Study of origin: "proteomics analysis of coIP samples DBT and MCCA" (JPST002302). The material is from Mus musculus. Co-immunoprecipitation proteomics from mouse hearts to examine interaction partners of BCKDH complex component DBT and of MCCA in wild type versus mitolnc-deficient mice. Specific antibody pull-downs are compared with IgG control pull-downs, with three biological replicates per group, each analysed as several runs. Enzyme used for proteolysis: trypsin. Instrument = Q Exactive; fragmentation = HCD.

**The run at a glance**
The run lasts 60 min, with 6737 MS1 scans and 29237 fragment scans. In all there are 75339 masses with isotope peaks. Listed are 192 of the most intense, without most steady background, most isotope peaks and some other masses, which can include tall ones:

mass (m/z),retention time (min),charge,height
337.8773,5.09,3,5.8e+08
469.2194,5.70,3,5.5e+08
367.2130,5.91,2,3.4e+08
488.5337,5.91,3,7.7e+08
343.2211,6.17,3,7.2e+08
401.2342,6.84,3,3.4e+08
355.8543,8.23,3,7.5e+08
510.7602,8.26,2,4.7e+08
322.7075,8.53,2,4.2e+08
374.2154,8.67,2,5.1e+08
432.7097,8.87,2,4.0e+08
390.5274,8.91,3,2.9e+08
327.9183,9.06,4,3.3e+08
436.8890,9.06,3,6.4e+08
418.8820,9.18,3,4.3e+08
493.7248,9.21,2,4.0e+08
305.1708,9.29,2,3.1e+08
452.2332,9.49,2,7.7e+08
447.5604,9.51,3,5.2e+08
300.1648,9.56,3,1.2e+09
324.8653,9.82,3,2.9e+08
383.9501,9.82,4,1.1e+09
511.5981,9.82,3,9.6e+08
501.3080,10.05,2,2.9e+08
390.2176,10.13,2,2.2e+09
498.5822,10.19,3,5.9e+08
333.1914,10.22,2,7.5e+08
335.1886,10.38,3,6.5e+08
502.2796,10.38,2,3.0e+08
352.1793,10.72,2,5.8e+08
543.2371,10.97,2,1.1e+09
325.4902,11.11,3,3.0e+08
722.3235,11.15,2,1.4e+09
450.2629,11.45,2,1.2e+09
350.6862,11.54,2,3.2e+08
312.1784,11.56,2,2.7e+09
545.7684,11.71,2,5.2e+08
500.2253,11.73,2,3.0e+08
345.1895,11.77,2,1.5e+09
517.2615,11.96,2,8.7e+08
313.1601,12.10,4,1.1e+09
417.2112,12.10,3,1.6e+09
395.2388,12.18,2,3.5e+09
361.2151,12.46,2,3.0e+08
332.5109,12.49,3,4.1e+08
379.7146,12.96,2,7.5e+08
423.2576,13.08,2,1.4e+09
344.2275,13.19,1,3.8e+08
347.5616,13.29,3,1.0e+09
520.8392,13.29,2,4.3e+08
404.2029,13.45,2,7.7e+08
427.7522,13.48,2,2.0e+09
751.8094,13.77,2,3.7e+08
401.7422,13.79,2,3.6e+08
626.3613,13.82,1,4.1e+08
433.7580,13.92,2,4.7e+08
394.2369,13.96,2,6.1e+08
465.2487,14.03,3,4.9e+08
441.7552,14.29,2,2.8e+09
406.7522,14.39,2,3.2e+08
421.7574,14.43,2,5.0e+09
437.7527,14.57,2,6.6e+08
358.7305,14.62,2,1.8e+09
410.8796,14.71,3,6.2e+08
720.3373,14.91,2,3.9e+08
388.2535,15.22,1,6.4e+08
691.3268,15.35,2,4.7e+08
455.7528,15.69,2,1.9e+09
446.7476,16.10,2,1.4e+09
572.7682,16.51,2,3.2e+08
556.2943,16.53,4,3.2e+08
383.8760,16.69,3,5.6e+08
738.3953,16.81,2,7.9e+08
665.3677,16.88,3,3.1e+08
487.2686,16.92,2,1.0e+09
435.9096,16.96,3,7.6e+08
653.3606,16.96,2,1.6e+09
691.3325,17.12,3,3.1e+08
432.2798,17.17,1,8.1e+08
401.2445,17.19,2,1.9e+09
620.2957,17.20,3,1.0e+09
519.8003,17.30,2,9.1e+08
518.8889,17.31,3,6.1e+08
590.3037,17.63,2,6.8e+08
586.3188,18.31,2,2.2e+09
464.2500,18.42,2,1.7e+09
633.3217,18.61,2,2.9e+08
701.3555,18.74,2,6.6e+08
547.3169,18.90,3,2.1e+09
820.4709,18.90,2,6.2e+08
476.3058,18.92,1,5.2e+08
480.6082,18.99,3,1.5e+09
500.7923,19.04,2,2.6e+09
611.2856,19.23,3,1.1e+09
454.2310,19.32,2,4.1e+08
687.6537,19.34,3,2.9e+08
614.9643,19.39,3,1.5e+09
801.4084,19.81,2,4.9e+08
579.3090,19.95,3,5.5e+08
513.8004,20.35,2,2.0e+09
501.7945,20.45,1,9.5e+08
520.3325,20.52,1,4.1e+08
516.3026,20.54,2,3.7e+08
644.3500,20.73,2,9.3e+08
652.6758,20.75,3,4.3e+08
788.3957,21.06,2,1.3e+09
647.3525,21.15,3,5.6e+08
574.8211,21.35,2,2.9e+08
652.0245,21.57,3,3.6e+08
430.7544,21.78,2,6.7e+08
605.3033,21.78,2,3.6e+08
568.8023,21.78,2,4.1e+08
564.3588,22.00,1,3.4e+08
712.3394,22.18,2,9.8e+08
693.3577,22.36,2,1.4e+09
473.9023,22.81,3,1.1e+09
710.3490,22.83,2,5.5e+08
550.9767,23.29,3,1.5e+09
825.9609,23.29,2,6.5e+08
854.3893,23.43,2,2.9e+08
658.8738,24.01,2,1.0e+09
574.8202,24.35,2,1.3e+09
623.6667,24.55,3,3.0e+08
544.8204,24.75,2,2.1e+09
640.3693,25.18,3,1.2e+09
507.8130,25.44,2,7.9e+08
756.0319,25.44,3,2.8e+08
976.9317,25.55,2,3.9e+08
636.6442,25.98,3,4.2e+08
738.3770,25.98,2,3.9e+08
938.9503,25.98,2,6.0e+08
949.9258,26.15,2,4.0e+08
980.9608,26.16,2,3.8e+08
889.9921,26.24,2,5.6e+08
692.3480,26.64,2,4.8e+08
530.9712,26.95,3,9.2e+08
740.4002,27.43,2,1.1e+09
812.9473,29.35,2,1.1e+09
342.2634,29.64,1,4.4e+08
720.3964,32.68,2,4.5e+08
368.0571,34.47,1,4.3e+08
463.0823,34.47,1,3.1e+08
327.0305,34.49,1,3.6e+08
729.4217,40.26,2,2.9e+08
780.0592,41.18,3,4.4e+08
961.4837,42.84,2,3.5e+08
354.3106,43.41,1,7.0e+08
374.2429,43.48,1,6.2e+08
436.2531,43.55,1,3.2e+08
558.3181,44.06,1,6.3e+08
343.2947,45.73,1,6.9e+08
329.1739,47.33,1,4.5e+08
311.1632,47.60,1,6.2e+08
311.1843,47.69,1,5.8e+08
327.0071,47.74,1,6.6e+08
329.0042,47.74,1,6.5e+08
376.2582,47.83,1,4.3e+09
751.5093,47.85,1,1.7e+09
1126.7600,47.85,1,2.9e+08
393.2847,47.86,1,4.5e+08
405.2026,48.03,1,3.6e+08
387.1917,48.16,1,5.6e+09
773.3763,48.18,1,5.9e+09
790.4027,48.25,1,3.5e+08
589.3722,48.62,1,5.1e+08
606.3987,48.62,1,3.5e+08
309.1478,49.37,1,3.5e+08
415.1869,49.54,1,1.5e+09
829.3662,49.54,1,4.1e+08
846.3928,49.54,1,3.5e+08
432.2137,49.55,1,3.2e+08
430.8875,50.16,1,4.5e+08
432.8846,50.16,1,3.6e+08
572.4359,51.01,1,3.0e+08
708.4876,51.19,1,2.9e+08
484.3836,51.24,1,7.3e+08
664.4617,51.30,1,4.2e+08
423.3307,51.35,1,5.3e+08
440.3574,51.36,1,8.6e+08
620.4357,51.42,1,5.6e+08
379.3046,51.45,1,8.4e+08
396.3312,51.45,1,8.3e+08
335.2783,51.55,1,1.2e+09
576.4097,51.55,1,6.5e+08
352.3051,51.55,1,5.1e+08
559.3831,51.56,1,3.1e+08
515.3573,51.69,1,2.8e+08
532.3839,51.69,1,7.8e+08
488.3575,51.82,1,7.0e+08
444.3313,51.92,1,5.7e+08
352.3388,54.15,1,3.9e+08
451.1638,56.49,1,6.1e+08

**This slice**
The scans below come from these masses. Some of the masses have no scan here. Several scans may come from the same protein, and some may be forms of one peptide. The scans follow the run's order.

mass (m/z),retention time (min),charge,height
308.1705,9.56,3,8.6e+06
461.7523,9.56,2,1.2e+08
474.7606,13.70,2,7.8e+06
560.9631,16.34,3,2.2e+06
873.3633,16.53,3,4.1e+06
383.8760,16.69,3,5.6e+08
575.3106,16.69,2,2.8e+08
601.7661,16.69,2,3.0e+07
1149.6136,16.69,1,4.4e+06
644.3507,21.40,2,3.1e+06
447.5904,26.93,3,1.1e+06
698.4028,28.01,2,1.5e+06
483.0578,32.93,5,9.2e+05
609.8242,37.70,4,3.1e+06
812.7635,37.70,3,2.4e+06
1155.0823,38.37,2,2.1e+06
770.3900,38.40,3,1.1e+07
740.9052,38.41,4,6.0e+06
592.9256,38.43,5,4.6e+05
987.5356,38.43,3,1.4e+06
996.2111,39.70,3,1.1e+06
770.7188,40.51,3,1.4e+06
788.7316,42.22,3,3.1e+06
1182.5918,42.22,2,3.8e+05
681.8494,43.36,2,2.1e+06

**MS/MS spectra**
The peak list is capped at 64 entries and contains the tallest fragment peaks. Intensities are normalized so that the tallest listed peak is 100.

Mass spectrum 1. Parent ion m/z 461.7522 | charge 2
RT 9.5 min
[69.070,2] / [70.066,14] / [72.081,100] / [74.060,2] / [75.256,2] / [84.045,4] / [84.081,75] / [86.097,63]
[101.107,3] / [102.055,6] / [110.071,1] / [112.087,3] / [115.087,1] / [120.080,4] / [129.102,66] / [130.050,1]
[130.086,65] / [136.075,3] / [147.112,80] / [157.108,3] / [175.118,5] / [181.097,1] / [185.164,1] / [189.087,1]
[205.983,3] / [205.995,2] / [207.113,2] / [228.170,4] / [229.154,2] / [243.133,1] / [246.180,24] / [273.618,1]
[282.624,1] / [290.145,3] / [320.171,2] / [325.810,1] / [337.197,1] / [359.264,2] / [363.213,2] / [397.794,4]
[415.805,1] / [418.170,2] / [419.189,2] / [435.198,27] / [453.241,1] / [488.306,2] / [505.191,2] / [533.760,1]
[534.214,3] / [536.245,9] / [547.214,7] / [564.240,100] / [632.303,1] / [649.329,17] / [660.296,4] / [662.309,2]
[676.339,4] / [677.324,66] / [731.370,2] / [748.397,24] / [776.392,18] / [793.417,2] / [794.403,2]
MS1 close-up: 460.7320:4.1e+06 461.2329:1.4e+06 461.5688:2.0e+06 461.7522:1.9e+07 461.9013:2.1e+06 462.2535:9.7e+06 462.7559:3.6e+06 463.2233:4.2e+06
ID: RYDEIVK (99%)
Protein: Elongation factor 1-alpha 2 (Eef1a2, P62631)
Peak annotations: 72.08: Imm-V; 84.05: Imm-E-H2O; 84.08: Imm-K-NH3; 86.10: Imm-L/I; 101.11: Imm-K; 102.06: Imm-E; 112.09: Imm-R-NH3; 129.10: y1-H2O; 130.09: y1-NH3; 136.08: Imm-Y; 147.11: y1; 228.17: y2-H2O; 229.15: y2-NH3; 243.13: internal-EI; 246.18: y2; 273.62: b4-H2O++; 282.62: b4++; 320.17: b2; 359.26: y3; 418.17: b3-NH3; 435.20: b3; 453.24: p-NH3++; 488.31: y4; 536.25: a4; 547.21: b4-NH3; 564.24: b4; 649.33: a5; 660.30: b5-NH3; 677.32: b5; 748.40: a6; 776.39: b6

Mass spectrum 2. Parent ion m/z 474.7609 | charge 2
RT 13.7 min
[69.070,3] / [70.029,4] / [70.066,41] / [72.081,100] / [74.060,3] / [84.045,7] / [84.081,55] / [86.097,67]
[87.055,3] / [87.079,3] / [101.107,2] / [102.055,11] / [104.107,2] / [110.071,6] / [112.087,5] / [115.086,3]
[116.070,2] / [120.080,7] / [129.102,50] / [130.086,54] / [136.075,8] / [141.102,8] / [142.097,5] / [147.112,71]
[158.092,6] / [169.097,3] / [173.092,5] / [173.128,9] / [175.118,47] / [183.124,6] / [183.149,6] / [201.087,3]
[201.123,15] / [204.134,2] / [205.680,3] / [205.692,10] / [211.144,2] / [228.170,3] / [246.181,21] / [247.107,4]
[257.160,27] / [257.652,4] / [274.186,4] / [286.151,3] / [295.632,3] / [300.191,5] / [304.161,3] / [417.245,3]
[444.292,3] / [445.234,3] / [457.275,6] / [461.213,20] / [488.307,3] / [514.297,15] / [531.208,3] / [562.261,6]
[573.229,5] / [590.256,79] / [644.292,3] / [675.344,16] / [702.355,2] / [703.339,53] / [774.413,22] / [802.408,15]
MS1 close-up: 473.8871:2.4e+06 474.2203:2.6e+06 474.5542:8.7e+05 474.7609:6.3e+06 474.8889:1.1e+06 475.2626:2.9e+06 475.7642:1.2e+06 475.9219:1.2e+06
Compared with scan 1, the neutral mass is about 26.02 Da heavier. Recurring here: that scan's y1, y2 and y4. Shifted by that mass, divided by the ion's charge: that scan's b3 to 461.21, b4 to 590.26, b4++ to 295.63, b5 to 703.34, b6 to 802.41.
ID: (+26)-RYDEIVK (80%)
Protein: Elongation factor 1-alpha 2 (Eef1a2, P62631), if the peptide is right
Peak annotations: 72.08: Imm-V; 84.05: Imm-E-H2O; 84.08: Imm-K-NH3; 86.10: Imm-L/I; 101.11: Imm-K; 102.06: Imm-E; 112.09: Imm-R-NH3; 129.10: y1-H2O; 130.09: y1-NH3; 136.08: Imm-Y; 147.11: y1; 183.12: b1; 228.17: y2-H2O; 246.18: y2; 295.63: b4++; 461.21: b3; 488.31: y4; 562.26: a4; 573.23: b4-NH3; 590.26: b4; 675.34: a5; 703.34: b5; 774.41: a6; 802.41: b6

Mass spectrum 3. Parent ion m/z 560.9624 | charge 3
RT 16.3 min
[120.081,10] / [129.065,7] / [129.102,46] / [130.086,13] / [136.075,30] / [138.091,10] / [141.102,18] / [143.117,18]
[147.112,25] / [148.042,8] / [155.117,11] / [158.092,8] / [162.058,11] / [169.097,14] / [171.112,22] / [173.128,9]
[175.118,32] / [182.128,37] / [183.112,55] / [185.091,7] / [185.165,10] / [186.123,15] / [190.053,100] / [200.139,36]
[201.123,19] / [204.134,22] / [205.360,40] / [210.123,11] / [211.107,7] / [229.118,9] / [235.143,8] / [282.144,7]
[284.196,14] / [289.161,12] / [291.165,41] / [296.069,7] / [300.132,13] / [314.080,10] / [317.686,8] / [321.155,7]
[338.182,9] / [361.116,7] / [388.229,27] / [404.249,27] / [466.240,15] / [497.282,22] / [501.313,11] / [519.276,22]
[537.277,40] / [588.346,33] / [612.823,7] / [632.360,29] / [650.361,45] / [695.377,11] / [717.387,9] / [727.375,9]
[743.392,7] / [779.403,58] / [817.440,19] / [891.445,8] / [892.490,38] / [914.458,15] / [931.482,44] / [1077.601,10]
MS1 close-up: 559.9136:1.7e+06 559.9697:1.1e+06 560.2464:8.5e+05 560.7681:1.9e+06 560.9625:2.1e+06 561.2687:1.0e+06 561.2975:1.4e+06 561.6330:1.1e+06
ID: QVAGTM(ox)K(cam)LELAQYR (90%)
Protein: ATP synthase F(1) complex subunit alpha, mitochondrial (Atp5f1a, Q03265)
Peak annotations: 136.08: Imm-Y; 158.09: y1-NH3; 175.12: y1; 200.14: a2; 210.12: b2-H2O; 211.11: b2-NH3; 282.14: b3-NH3; 321.16: y2-NH3; 338.18: y2; 466.24: y3; 537.28: y4; 612.82: y9++; 650.36: y5; 695.38: y12-CH4SO++; 727.38: y12++; 779.40: y6; 892.49: y7; 1077.60: y8

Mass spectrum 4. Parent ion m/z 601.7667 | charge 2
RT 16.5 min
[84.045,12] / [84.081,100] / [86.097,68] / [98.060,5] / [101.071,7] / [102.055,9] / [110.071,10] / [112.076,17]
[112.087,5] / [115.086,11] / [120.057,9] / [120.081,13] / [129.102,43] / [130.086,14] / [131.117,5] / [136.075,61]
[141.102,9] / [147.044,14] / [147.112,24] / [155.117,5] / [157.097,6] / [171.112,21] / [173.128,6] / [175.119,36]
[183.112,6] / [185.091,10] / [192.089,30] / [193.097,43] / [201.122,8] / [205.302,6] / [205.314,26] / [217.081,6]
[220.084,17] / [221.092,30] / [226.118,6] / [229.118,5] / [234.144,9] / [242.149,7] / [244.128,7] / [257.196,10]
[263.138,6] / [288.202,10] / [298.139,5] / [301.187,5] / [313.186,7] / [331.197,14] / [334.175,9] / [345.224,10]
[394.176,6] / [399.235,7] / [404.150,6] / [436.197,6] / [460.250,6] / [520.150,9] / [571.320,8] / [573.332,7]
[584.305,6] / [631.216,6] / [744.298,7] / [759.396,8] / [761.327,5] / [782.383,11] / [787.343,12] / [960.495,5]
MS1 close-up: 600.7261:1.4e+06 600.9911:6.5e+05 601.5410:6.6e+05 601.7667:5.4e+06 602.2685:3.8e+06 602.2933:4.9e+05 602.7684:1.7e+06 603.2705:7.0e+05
ID: GYLDKLEPSK + an iron(III) ion in place of three protons (+52.911 Da) (site open) (75%)
Protein: ATP synthase F(1) complex subunit alpha, mitochondrial (Atp5f1a, Q03265), if the peptide is right
Peak annotations: 84.05: Imm-E-H2O; 84.08: Imm-K-NH3; 86.10: Imm-L/I; 102.06: Imm-E; 129.10: y1-H2O; 130.09: y1-NH3; 136.08: Imm-Y; 147.11: y1; 193.10: a2; 221.09: b2; 234.14: y2; 313.19: y3-H2O; 331.20: y3; 334.18: b3

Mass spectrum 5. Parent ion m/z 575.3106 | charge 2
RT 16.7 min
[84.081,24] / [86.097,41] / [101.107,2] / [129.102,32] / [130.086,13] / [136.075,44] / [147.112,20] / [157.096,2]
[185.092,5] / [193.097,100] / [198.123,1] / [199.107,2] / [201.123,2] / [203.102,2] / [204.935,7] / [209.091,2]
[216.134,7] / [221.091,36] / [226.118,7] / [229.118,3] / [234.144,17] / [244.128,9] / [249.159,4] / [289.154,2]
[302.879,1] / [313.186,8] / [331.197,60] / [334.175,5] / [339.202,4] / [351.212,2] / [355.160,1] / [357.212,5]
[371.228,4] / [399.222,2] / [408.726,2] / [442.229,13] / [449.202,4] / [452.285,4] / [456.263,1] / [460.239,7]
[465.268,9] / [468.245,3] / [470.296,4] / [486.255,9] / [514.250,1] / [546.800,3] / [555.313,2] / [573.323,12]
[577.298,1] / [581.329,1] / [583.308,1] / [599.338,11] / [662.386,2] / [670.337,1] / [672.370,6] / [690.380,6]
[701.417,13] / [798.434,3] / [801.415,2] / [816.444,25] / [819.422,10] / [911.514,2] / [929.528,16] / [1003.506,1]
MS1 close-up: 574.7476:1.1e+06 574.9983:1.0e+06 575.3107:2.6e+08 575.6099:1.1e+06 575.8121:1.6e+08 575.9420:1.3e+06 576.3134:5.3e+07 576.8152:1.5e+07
ID: GYLDKLEPSK (99%)
Protein: ATP synthase F(1) complex subunit alpha, mitochondrial (Atp5f1a, Q03265)
Peak annotations: 84.08: Imm-K-NH3; 86.10: Imm-L/I; 101.11: Imm-K; 129.10: y1-H2O; 130.09: y1-NH3; 136.08: Imm-Y; 147.11: y1; 157.10: internal-PS-CO; 185.09: internal-PS; 193.10: a2; 201.12: internal-LD-CO; 216.13: y2-H2O; 221.09: b2; 229.12: internal-LD; 234.14: y2; 244.13: internal-DK; 289.15: b5++; 313.19: y3-H2O; 331.20: y3; 334.18: b3; 351.21: y6++; 357.21: internal-LDK; 371.23: internal-KLE; 408.73: y7++; 442.23: y4-H2O; 449.20: b4; 456.26: y8-H2O++; 460.24: y4; 465.27: y8++; 470.30: internal-LDKL; 486.26: internal-DKLE; 546.80: y9++; 555.31: y5-H2O; 573.32: y5; 577.30: b5; 662.39: a6; 672.37: b6-H2O; 690.38: b6; 701.42: y6; 798.43: y7-H2O; 801.42: b7-H2O; 816.44: y7; 819.42: b7; 911.51: y8-H2O; 929.53: y8; 1003.51: b9

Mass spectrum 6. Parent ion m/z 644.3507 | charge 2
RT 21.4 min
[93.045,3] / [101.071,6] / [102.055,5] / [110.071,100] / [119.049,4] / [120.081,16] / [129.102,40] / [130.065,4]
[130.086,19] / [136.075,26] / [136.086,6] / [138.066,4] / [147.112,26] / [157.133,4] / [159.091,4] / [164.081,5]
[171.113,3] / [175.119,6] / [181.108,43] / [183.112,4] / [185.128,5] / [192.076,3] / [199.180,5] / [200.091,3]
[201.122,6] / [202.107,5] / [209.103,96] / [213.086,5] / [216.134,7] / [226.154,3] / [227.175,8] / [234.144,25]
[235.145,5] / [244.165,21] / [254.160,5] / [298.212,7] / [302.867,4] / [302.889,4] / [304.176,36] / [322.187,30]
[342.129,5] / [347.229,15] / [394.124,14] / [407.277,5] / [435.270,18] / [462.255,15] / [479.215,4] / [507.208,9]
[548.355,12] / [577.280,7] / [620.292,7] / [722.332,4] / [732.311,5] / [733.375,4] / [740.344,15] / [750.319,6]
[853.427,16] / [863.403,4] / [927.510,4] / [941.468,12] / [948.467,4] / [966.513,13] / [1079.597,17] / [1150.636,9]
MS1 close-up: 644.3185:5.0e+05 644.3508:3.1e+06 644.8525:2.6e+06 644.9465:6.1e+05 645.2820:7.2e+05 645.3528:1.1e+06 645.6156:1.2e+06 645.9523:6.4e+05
ID: HALIIYDDLSK (99%)
Protein: ATP synthase F(1) complex subunit alpha, mitochondrial (Atp5f1a, Q03265)
Peak annotations: 110.07: Imm-H; 129.10: y1-H2O; 130.09: y1-NH3; 136.08: Imm-Y; 147.11: y1; 157.13: internal-AL-CO; 181.11: a2; 183.11: internal-LS-H2O; 185.13: internal-AL; 199.18: internal-LI-CO; 201.12: internal-LS; 209.10: b2; 216.13: y2-H2O; 227.18: internal-LI; 234.14: y2; 298.21: internal-ALI; 304.18: b3-H2O; 322.19: b3; 347.23: y3; 394.12: internal-YDD; 407.28: a4; 435.27: b4; 462.26: y4; 507.21: internal-IYDD; 548.36: b5; 577.28: y5; 722.33: y6-H2O; 740.34: y6; 853.43: y7; 941.47: b8; 966.51: y8; 1079.60: y9; 1150.64: y10

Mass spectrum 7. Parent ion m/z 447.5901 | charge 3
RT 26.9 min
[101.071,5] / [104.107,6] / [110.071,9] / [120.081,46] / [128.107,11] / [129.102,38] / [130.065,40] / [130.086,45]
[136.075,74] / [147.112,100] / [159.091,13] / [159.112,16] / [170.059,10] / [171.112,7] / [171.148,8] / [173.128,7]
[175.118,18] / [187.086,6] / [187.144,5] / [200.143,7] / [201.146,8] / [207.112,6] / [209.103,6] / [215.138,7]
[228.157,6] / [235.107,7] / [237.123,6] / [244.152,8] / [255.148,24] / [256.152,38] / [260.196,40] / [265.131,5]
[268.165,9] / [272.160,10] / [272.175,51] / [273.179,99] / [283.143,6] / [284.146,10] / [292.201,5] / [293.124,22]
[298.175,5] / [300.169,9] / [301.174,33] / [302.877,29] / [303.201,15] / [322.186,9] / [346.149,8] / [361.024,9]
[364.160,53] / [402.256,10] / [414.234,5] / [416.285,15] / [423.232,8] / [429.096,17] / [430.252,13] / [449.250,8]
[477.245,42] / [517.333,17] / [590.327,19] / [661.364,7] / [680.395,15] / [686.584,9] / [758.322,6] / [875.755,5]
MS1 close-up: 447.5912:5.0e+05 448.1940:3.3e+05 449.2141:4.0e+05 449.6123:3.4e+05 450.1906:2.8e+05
ID: (+26)-EHALLAYTLGVK (80%)
Protein: Elongation factor 1-alpha 2 (Eef1a2, P62631) (or a close relative), if the peptide is right
Peak annotations: 110.07: Imm-H; 129.10: y1-H2O; 130.09: y1-NH3; 136.08: Imm-Y; 147.11: y1; 265.13: a2; 272.16: internal-TLG; 293.12: b2; 303.20: y3; 322.19: internal-HAL; 346.15: b3-H2O; 364.16: b3; 416.29: y4; 449.25: a4; 477.25: b4; 517.33: y5; 590.33: b5; 661.36: b6; 680.40: y6

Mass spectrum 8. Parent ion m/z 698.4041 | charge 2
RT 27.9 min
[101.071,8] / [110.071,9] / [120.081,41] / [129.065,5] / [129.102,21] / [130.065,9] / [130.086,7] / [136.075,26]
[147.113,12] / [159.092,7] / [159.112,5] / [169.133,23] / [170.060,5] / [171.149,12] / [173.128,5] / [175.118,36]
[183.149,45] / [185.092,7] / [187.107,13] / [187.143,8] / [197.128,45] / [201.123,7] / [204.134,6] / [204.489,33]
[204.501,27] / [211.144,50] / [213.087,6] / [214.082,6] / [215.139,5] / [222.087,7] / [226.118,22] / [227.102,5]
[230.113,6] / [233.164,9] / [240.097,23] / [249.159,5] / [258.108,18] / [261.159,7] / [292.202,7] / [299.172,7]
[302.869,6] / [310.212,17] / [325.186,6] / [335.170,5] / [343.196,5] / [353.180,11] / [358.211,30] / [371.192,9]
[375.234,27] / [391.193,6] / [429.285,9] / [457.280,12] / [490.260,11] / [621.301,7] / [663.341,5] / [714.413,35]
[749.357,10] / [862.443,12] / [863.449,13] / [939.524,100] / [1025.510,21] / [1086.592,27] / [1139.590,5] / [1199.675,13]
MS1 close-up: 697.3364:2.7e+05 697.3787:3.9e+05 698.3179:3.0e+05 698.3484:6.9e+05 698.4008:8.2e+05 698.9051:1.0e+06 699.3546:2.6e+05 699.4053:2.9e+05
ID: VPIFPQPLITDR (99%)
Protein: Fas-activated serine/threonine kinase (Fastk, Q9JIX9)
Peak annotations: 101.07: Imm-Q; 120.08: Imm-F; 169.13: a2; 175.12: y1; 197.13: b2; 292.20: b3-H2O; 310.21: b3; 358.21: internal-PIF; 391.19: y3; 429.29: a4; 457.28: b4; 714.41: y6; 939.52: y8; 1086.59: y9; 1199.68: y10

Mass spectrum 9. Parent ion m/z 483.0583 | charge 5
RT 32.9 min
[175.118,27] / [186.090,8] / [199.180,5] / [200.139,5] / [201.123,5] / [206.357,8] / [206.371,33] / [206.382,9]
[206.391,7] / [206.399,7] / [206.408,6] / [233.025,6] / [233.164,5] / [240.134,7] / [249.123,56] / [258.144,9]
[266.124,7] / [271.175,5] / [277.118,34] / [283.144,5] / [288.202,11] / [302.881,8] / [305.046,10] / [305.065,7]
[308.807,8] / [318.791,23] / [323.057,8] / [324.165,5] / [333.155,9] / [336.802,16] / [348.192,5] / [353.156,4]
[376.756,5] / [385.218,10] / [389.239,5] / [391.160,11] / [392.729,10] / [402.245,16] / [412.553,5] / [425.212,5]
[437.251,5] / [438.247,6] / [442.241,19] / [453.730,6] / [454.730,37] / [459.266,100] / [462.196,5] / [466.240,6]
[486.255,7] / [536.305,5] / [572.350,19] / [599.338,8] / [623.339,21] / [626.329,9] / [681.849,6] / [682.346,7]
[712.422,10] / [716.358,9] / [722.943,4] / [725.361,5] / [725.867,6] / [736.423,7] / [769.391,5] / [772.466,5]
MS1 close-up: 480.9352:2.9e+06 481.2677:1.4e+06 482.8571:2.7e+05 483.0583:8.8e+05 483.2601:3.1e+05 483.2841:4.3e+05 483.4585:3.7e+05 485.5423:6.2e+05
ID: FENAFLSHVISQHQSLLGNIR via the M+1 peak (90%)
Protein: ATP synthase F(1) complex subunit alpha, mitochondrial (Atp5f1a, Q03265)
Peak annotations: 175.12: y1; 201.12: internal-LS; 249.12: a2; 266.12: internal-QH; 271.18: y2-NH3; 277.12: b2; 288.20: y2; 324.17: internal-SHV; 333.16: internal-NAF; 348.19: internal-FLS; 353.16: internal-SQH; 385.22: y3-NH3; 391.16: b3; 402.25: y3; 437.25: internal-LSHV; 442.24: y4-NH3; 459.27: y4; 462.20: b4; 466.24: internal-ISQH; 572.35: y5; 772.47: y7

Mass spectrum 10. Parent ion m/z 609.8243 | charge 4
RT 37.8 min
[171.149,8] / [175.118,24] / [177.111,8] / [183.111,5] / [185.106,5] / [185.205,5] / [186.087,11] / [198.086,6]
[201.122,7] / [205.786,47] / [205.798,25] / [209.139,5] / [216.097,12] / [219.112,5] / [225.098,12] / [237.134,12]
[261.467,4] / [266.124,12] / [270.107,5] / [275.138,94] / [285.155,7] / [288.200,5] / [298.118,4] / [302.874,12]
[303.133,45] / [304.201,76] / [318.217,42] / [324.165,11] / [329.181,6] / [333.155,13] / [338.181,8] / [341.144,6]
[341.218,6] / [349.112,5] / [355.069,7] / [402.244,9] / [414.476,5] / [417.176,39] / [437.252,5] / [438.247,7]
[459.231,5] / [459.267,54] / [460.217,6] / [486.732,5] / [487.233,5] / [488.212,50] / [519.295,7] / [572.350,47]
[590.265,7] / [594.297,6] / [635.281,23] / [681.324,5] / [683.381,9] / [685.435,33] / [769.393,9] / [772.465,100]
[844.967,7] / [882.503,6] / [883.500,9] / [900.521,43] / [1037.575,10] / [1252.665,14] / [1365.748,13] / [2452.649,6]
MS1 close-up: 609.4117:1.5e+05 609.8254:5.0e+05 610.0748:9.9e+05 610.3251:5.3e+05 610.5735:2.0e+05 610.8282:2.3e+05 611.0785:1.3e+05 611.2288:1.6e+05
ID: (+26)-FENAFLSHVISQHQSLLGNIR (90%)
Protein: ATP synthase F(1) complex subunit alpha, mitochondrial (Atp5f1a, Q03265)
Peak annotations: 175.12: y1; 183.11: internal-LS-H2O; 186.09: internal-NA; 198.09: internal-SQ-H2O; 201.12: internal-LS; 209.14: internal-HV-CO; 216.10: internal-SQ; 219.11: internal-AF; 225.10: internal-SH; 237.13: internal-HV; 266.12: internal-QH; 275.14: a2; 285.16: internal-LGN; 288.20: y2; 303.13: b2; 324.17: internal-SHV; 329.18: internal-ISQ; 333.16: internal-NAF; 338.18: internal-LSH; 402.24: y3; 417.18: b3; 437.25: internal-LSHV; 459.27: y4; 460.22: a4; 486.73: b8++; 487.23: b8++ M+1; 488.21: b4; 519.30: y9++; 572.35: y5; 635.28: b5; 683.38: y12++; 685.44: y6; 772.47: y7; 844.97: y15++; 882.50: y8-H2O; 883.50: y8-NH3; 900.52: y8; 1037.58: y9; 1252.67: y11; 1365.75: y12

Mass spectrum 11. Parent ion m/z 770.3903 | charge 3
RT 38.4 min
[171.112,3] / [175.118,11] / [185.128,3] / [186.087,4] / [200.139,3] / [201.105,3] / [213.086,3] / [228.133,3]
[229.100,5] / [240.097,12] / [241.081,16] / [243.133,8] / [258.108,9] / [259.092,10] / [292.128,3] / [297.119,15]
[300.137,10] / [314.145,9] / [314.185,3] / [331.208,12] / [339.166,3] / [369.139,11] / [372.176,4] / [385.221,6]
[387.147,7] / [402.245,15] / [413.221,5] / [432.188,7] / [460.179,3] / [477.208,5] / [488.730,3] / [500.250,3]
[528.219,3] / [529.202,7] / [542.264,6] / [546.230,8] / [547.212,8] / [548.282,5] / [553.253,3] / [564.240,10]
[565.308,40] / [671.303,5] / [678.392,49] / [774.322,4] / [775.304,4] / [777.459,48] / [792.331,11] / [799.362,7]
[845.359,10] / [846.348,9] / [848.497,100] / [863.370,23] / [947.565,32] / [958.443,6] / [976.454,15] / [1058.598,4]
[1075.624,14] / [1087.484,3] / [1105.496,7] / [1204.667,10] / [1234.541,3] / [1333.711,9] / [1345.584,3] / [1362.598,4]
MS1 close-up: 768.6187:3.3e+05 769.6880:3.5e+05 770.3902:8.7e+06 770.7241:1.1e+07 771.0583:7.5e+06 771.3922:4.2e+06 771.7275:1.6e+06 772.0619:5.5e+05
ID: QGQYSPMAIEEQVAVIYAGVR (99%)
Protein: ATP synthase F(1) complex subunit alpha, mitochondrial (Atp5f1a, Q03265)
Peak annotations: 171.11: internal-VA; 175.12: y1; 185.13: internal-AI; 186.09: b2; 200.14: internal-QV-CO; 201.11: internal-PM-CO; 228.13: internal-QV; 229.10: internal-PM; 240.10: internal-EQ-H2O; 241.08: internal-EE-H2O; 243.13: internal-IE; 258.11: internal-EQ; 259.09: internal-EE; 292.13: internal-QY; 297.12: b3-NH3; 300.14: internal-PMA; 314.15: b3; 314.19: y3-NH3; 331.21: y3; 369.14: internal-EEQ-H2O; 372.18: internal-IEE; 385.22: y4-NH3; 387.15: internal-EEQ; 402.25: y4; 413.22: internal-PMAI; 460.18: b4-NH3; 477.21: b4; 542.26: internal-PMAIE; 546.23: b5-H2O; 547.21: b5-NH3; 548.28: y5-NH3; 564.24: b5; 565.31: y5; 671.30: internal-PMAIEE; 678.39: y6; 774.32: b7-H2O; 775.30: b7-NH3; 777.46: y7; 792.33: b7; 845.36: b8-H2O; 846.35: b8-NH3; 848.50: y8; 863.37: b8; 947.57: y9; 958.44: b9-H2O; 976.45: b9; 1058.60: y10-NH3; 1075.62: y10; 1087.48: b10-H2O; 1105.50: b10; 1204.67: y11; 1234.54: b11; 1333.71: y12; 1362.60: b12

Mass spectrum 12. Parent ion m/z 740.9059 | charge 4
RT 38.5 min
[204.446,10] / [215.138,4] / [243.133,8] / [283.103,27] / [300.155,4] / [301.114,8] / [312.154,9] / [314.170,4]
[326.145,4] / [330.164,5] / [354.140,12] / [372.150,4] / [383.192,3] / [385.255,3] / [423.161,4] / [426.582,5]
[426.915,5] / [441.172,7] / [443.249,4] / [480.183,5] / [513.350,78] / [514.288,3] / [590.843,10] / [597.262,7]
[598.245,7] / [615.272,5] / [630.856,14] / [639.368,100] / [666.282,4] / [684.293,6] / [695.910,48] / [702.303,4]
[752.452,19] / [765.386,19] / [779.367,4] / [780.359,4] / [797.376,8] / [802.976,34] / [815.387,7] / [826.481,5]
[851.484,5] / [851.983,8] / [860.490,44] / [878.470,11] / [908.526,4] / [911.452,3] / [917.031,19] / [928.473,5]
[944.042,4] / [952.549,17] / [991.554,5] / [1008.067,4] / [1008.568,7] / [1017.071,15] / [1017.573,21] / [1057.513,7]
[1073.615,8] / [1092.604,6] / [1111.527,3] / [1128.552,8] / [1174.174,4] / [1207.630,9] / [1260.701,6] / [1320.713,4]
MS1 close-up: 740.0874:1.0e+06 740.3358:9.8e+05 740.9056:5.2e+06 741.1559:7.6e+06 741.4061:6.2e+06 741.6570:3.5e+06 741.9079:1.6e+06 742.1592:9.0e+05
ID: EGNASGVSLLEALDTILPPTRPTDKPLR (99%)
Protein: Elongation factor 1-alpha 2 (Eef1a2, P62631)
Peak annotations: 215.14: internal-TI; 243.13: internal-LE; 283.10: b3-H2O; 300.16: internal-ALD; 301.11: b3; 312.15: internal-LDT-H2O; 314.17: internal-LEA; 330.16: internal-LDT; 354.14: b4-H2O; 372.15: b4; 385.26: y3; 426.58: y11+++; 426.92: y11+++ M+1; 441.17: b5-H2O; 443.25: internal-SLLE; 513.35: y4; 590.84: y10++; 597.26: b7-H2O; 598.25: b7-NH3; 615.27: b7; 630.86: y11-NH3++; 639.37: y11++; 684.29: b8-H2O; 695.91: y12++; 702.30: b8; 752.45: y13++; 797.38: b9-H2O; 802.98: y14++; 815.39: b9; 826.48: y7; 851.48: y15-H2O++; 851.98: y15-NH3++; 860.49: y15++; 908.53: y16-NH3++; 911.45: b10-NH3; 917.03: y16++; 928.47: b10; 944.04: y17-NH3++; 952.55: y17++; 1008.07: y18-H2O++; 1008.57: y18-H2O++ M+1; 1017.07: y18++; 1017.57: y18++ M+1; 1057.51: b11; 1073.62: y19++; 1111.53: b12-NH3; 1128.55: b12; 1260.70: y11-NH3

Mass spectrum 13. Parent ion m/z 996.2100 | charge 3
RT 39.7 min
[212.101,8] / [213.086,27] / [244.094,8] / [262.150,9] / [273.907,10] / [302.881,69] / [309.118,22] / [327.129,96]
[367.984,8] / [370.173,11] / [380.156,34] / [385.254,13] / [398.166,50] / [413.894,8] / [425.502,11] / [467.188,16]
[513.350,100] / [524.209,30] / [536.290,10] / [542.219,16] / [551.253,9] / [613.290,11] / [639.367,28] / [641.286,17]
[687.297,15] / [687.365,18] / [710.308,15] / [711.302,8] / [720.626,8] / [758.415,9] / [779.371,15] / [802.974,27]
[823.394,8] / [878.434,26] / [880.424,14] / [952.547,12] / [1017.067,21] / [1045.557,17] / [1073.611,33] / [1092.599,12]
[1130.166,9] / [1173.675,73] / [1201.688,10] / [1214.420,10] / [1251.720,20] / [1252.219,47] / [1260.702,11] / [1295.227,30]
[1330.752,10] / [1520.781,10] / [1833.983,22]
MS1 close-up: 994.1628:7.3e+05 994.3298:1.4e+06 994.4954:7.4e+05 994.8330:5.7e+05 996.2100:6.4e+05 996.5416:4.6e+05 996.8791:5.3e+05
Against scan 12, the neutral mass is about 26.01 Da heavier. Recurring here: that scan's y3, y4, y11++, y14++, y17++, y18++ and y19++. Shifted by that mass: scan 12's b3 to 327.13, b4 to 398.17, b7 to 641.29.
ID: (+26)-EGNASGVSLLEALDTILPPTRPTDKPLR (90%)
Protein: Elongation factor 1-alpha 2 (Eef1a2, P62631)
Peak annotations: 213.09: b2; 309.12: b3-H2O; 327.13: b3; 370.17: a4; 380.16: b4-H2O; 385.25: y3; 398.17: b4; 467.19: b5-H2O; 513.35: y4; 524.21: b6-H2O; 542.22: b6; 613.29: a7; 639.37: y11++; 641.29: b7; 710.31: b8-H2O; 802.97: y14++; 823.39: b9-H2O; 952.55: y17++; 1017.07: y18++; 1073.61: y19++; 1173.68: y21++; 1251.72: y23++; 1252.22: y23++ M+1; 1260.70: y11-NH3; 1295.23: y24++; 1330.75: y25++

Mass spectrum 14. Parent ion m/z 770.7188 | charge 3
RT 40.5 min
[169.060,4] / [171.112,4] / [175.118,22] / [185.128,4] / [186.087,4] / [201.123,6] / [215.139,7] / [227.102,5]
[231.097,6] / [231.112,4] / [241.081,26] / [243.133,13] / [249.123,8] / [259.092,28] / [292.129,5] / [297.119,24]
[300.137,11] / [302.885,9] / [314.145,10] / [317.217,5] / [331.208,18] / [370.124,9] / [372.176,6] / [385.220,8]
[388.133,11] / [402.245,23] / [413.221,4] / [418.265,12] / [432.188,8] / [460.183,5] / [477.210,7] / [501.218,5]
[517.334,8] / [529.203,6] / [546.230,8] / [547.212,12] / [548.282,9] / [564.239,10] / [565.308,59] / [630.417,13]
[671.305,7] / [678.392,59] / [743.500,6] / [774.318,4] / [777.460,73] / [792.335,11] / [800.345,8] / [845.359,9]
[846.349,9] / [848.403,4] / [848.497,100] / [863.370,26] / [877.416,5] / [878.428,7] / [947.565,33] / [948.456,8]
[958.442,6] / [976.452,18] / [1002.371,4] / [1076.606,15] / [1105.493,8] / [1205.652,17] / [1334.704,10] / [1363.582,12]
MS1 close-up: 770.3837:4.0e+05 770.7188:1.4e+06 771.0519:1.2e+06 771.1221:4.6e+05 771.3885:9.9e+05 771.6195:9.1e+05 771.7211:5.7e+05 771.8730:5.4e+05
Against scan 11, the neutral mass is about 0.99 Da heavier. The peaks in common include scan 11's y1, y3, y4, y5, y6, y7, y8 and y9. Shifted by that mass: that scan's b12 to 1363.58, y10 to 1076.61, y11 to 1205.65.
ID: QGQYSPMAIEEQ(deam)VAVIYAGVR (99%)
Protein: ATP synthase F(1) complex subunit alpha, mitochondrial (Atp5f1a, Q03265)
Peak annotations: 169.06: b2-NH3; 171.11: internal-VA; 175.12: y1; 185.13: internal-AI; 186.09: b2; 215.14: internal-IE-CO; 231.10: internal-EE-CO; 241.08: internal-EE-H2O; 243.13: internal-IE; 259.09: internal-EE; 292.13: internal-QY; 297.12: b3-NH3; 300.14: internal-PMA; 314.15: b3; 331.21: y3; 370.12: internal-EEQ(deam)-H2O; 372.18: internal-IEE; 385.22: y4-NH3; 388.13: internal-EEQ(deam); 402.25: y4; 413.22: internal-PMAI; 460.18: b4-NH3; 477.21: b4; 501.22: internal-IEEQ(deam); 546.23: b5-H2O; 547.21: b5-NH3; 548.28: y5-NH3; 564.24: b5; 565.31: y5; 671.31: internal-PMAIEE; 678.39: y6; 774.32: b7-H2O; 777.46: y7; 792.34: b7; 845.36: b8-H2O; 846.35: b8-NH3; 848.50: y8; 863.37: b8; 947.57: y9; 948.46: a9; 958.44: b9-H2O; 976.45: b9; 1076.61: y10; 1105.49: b10; 1205.65: y11; 1363.58: b12

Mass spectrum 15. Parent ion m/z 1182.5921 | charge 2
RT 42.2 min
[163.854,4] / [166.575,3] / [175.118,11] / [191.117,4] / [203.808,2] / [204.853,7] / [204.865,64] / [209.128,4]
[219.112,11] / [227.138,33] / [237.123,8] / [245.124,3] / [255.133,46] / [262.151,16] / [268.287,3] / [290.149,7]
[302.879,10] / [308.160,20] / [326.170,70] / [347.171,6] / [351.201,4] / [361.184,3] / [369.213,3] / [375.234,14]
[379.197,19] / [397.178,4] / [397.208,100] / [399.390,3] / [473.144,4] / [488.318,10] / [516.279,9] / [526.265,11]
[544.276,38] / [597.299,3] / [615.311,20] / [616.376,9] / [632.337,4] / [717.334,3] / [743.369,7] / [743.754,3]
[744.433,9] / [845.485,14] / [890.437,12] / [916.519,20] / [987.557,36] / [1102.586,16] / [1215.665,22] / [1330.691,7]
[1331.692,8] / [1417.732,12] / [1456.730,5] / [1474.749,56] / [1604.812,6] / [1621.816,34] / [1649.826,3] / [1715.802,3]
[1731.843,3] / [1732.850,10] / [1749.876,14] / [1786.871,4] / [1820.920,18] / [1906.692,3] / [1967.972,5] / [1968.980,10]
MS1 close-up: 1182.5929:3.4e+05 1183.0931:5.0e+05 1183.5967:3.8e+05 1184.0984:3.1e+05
ID: (+26)-EVAAFAQFGSDLDAATQQLLSR (90%)
Protein: ATP synthase F(1) complex subunit alpha, mitochondrial (Atp5f1a, Q03265)
Peak annotations: 175.12: y1; 191.12: internal-AF-CO; 219.11: internal-AF; 227.14: a2; 237.12: b2-H2O; 245.12: y2-NH3; 255.13: b2; 262.15: y2; 290.15: internal-AAF; 308.16: b3-H2O; 326.17: b3; 347.17: internal-FAQ; 361.18: internal-AAFA; 369.21: a4; 375.23: y3; 379.20: b4-H2O; 397.21: b4; 488.32: y4; 516.28: a5; 526.27: b5-H2O; 544.28: b5; 597.30: b6-H2O; 615.31: b6; 616.38: y5; 743.37: b7; 744.43: y6; 845.49: y7; 890.44: b8; 916.52: y8; 987.56: y9; 1102.59: y10; 1215.67: y11; 1330.69: y12; 1331.69: y12 M+1; 1417.73: y13; 1456.73: y14-H2O; 1474.75: y14; 1621.82: y15; 1732.85: y16-NH3; 1749.88: y16; 1820.92: y17; 1967.97: y18; 1968.98: y18 M+1

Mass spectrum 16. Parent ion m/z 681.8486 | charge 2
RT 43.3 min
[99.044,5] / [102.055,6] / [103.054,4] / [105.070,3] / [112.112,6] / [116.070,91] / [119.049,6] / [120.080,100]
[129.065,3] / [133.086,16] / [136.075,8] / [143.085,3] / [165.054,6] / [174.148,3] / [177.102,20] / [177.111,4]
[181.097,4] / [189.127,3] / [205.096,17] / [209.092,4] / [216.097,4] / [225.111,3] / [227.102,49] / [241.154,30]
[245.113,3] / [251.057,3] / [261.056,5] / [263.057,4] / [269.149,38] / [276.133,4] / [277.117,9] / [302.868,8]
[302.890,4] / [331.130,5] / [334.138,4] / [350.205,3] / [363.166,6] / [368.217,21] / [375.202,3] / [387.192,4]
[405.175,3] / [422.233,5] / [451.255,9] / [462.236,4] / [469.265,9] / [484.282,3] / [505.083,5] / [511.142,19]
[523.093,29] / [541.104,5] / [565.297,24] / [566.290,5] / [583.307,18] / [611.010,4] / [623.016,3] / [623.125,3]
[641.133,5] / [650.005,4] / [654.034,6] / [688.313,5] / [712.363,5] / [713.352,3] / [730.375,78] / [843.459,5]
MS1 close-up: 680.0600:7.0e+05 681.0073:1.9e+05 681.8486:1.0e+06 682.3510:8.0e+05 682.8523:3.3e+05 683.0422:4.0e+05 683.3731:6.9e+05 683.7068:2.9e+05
ID: (+26)-EIVTNFLAGFEP (90%)
Protein: ATP synthase F(1) complex subunit alpha, mitochondrial (Atp5f1a, Q03265)
Peak annotations: 102.06: Imm-E; 116.07: y1; 120.08: Imm-F; 129.07: internal-AG; 177.10: internal-GF-CO; 205.10: internal-GF; 216.10: internal-TN; 227.10: y2-H2O; 241.15: a2; 245.11: y2; 269.15: b2; 276.13: internal-AGF; 277.12: internal-FE; 334.14: internal-GFE; 350.21: b3-H2O; 363.17: internal-TNF; 368.22: b3; 375.20: internal-NFL; 405.18: internal-AGFE; 451.26: b4-H2O; 462.24: internal-VTNF; 469.27: b4; 565.30: b5-H2O; 583.31: b5; 712.36: b6-H2O; 713.35: b6-NH3; 730.38: b6; 843.46: b7

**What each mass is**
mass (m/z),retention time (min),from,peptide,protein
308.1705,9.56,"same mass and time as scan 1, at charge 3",RYDEIVK,Eef1a2
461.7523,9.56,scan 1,RYDEIVK,Eef1a2
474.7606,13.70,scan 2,(+26)-RYDEIVK (uncertain),"Eef1a2, if the peptide is right"
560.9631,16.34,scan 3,QVAGTM(ox)K(cam)LELAQYR,Atp5f1a
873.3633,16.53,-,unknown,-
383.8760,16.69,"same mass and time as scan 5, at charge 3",GYLDKLEPSK,Atp5f1a
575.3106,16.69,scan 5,GYLDKLEPSK,Atp5f1a
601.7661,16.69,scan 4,GYLDKLEPSK + an iron(III) ion in place of three protons (+52.911 Da) (site open) (uncertain),"Atp5f1a, if the peptide is right"
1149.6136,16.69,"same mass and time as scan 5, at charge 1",GYLDKLEPSK,Atp5f1a
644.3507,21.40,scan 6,HALIIYDDLSK,Atp5f1a
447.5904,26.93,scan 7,(+26)-EHALLAYTLGVK (uncertain),"Eef1a2 (or a close relative), if the peptide is right"
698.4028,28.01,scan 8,VPIFPQPLITDR,Fastk
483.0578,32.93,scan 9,FENAFLSHVISQHQSLLGNIR via the M+1 peak,Atp5f1a
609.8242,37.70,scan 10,(+26)-FENAFLSHVISQHQSLLGNIR,Atp5f1a
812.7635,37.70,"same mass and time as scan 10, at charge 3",(+26)-FENAFLSHVISQHQSLLGNIR,Atp5f1a
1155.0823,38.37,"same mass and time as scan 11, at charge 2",QGQYSPMAIEEQVAVIYAGVR,Atp5f1a
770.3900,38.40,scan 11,QGQYSPMAIEEQVAVIYAGVR,Atp5f1a
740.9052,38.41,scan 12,EGNASGVSLLEALDTILPPTRPTDKPLR,Eef1a2
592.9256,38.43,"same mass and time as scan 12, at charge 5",EGNASGVSLLEALDTILPPTRPTDKPLR,Eef1a2
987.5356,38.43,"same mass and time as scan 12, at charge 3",EGNASGVSLLEALDTILPPTRPTDKPLR,Eef1a2
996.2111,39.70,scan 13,(+26)-EGNASGVSLLEALDTILPPTRPTDKPLR,Eef1a2
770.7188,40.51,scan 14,QGQYSPMAIEEQ(deam)VAVIYAGVR,Atp5f1a
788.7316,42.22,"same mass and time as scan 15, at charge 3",(+26)-EVAAFAQFGSDLDAATQQLLSR,Atp5f1a
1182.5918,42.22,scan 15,(+26)-EVAAFAQFGSDLDAATQQLLSR,Atp5f1a
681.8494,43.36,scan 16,(+26)-EIVTNFLAGFEP,Atp5f1a

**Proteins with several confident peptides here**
- Scans 1, 12 and 13: 2 peptides of Elongation factor 1-alpha 2 (Eef1a2, P62631). These scans cover residues 166-172 and 220-247 of its 463 residues. Scans 2 and 7 may belong here too.
- Scans 3, 5, 6, 9, 10, 11, 14, 15 and 16: 7 peptides of ATP synthase F(1) complex subunit alpha, mitochondrial (Atp5f1a, Q03265). These scans cover residues 306-316, 428-463, 473-503, 507-527 and 542-553 of its 553 residues. Scan 4 may belong here too.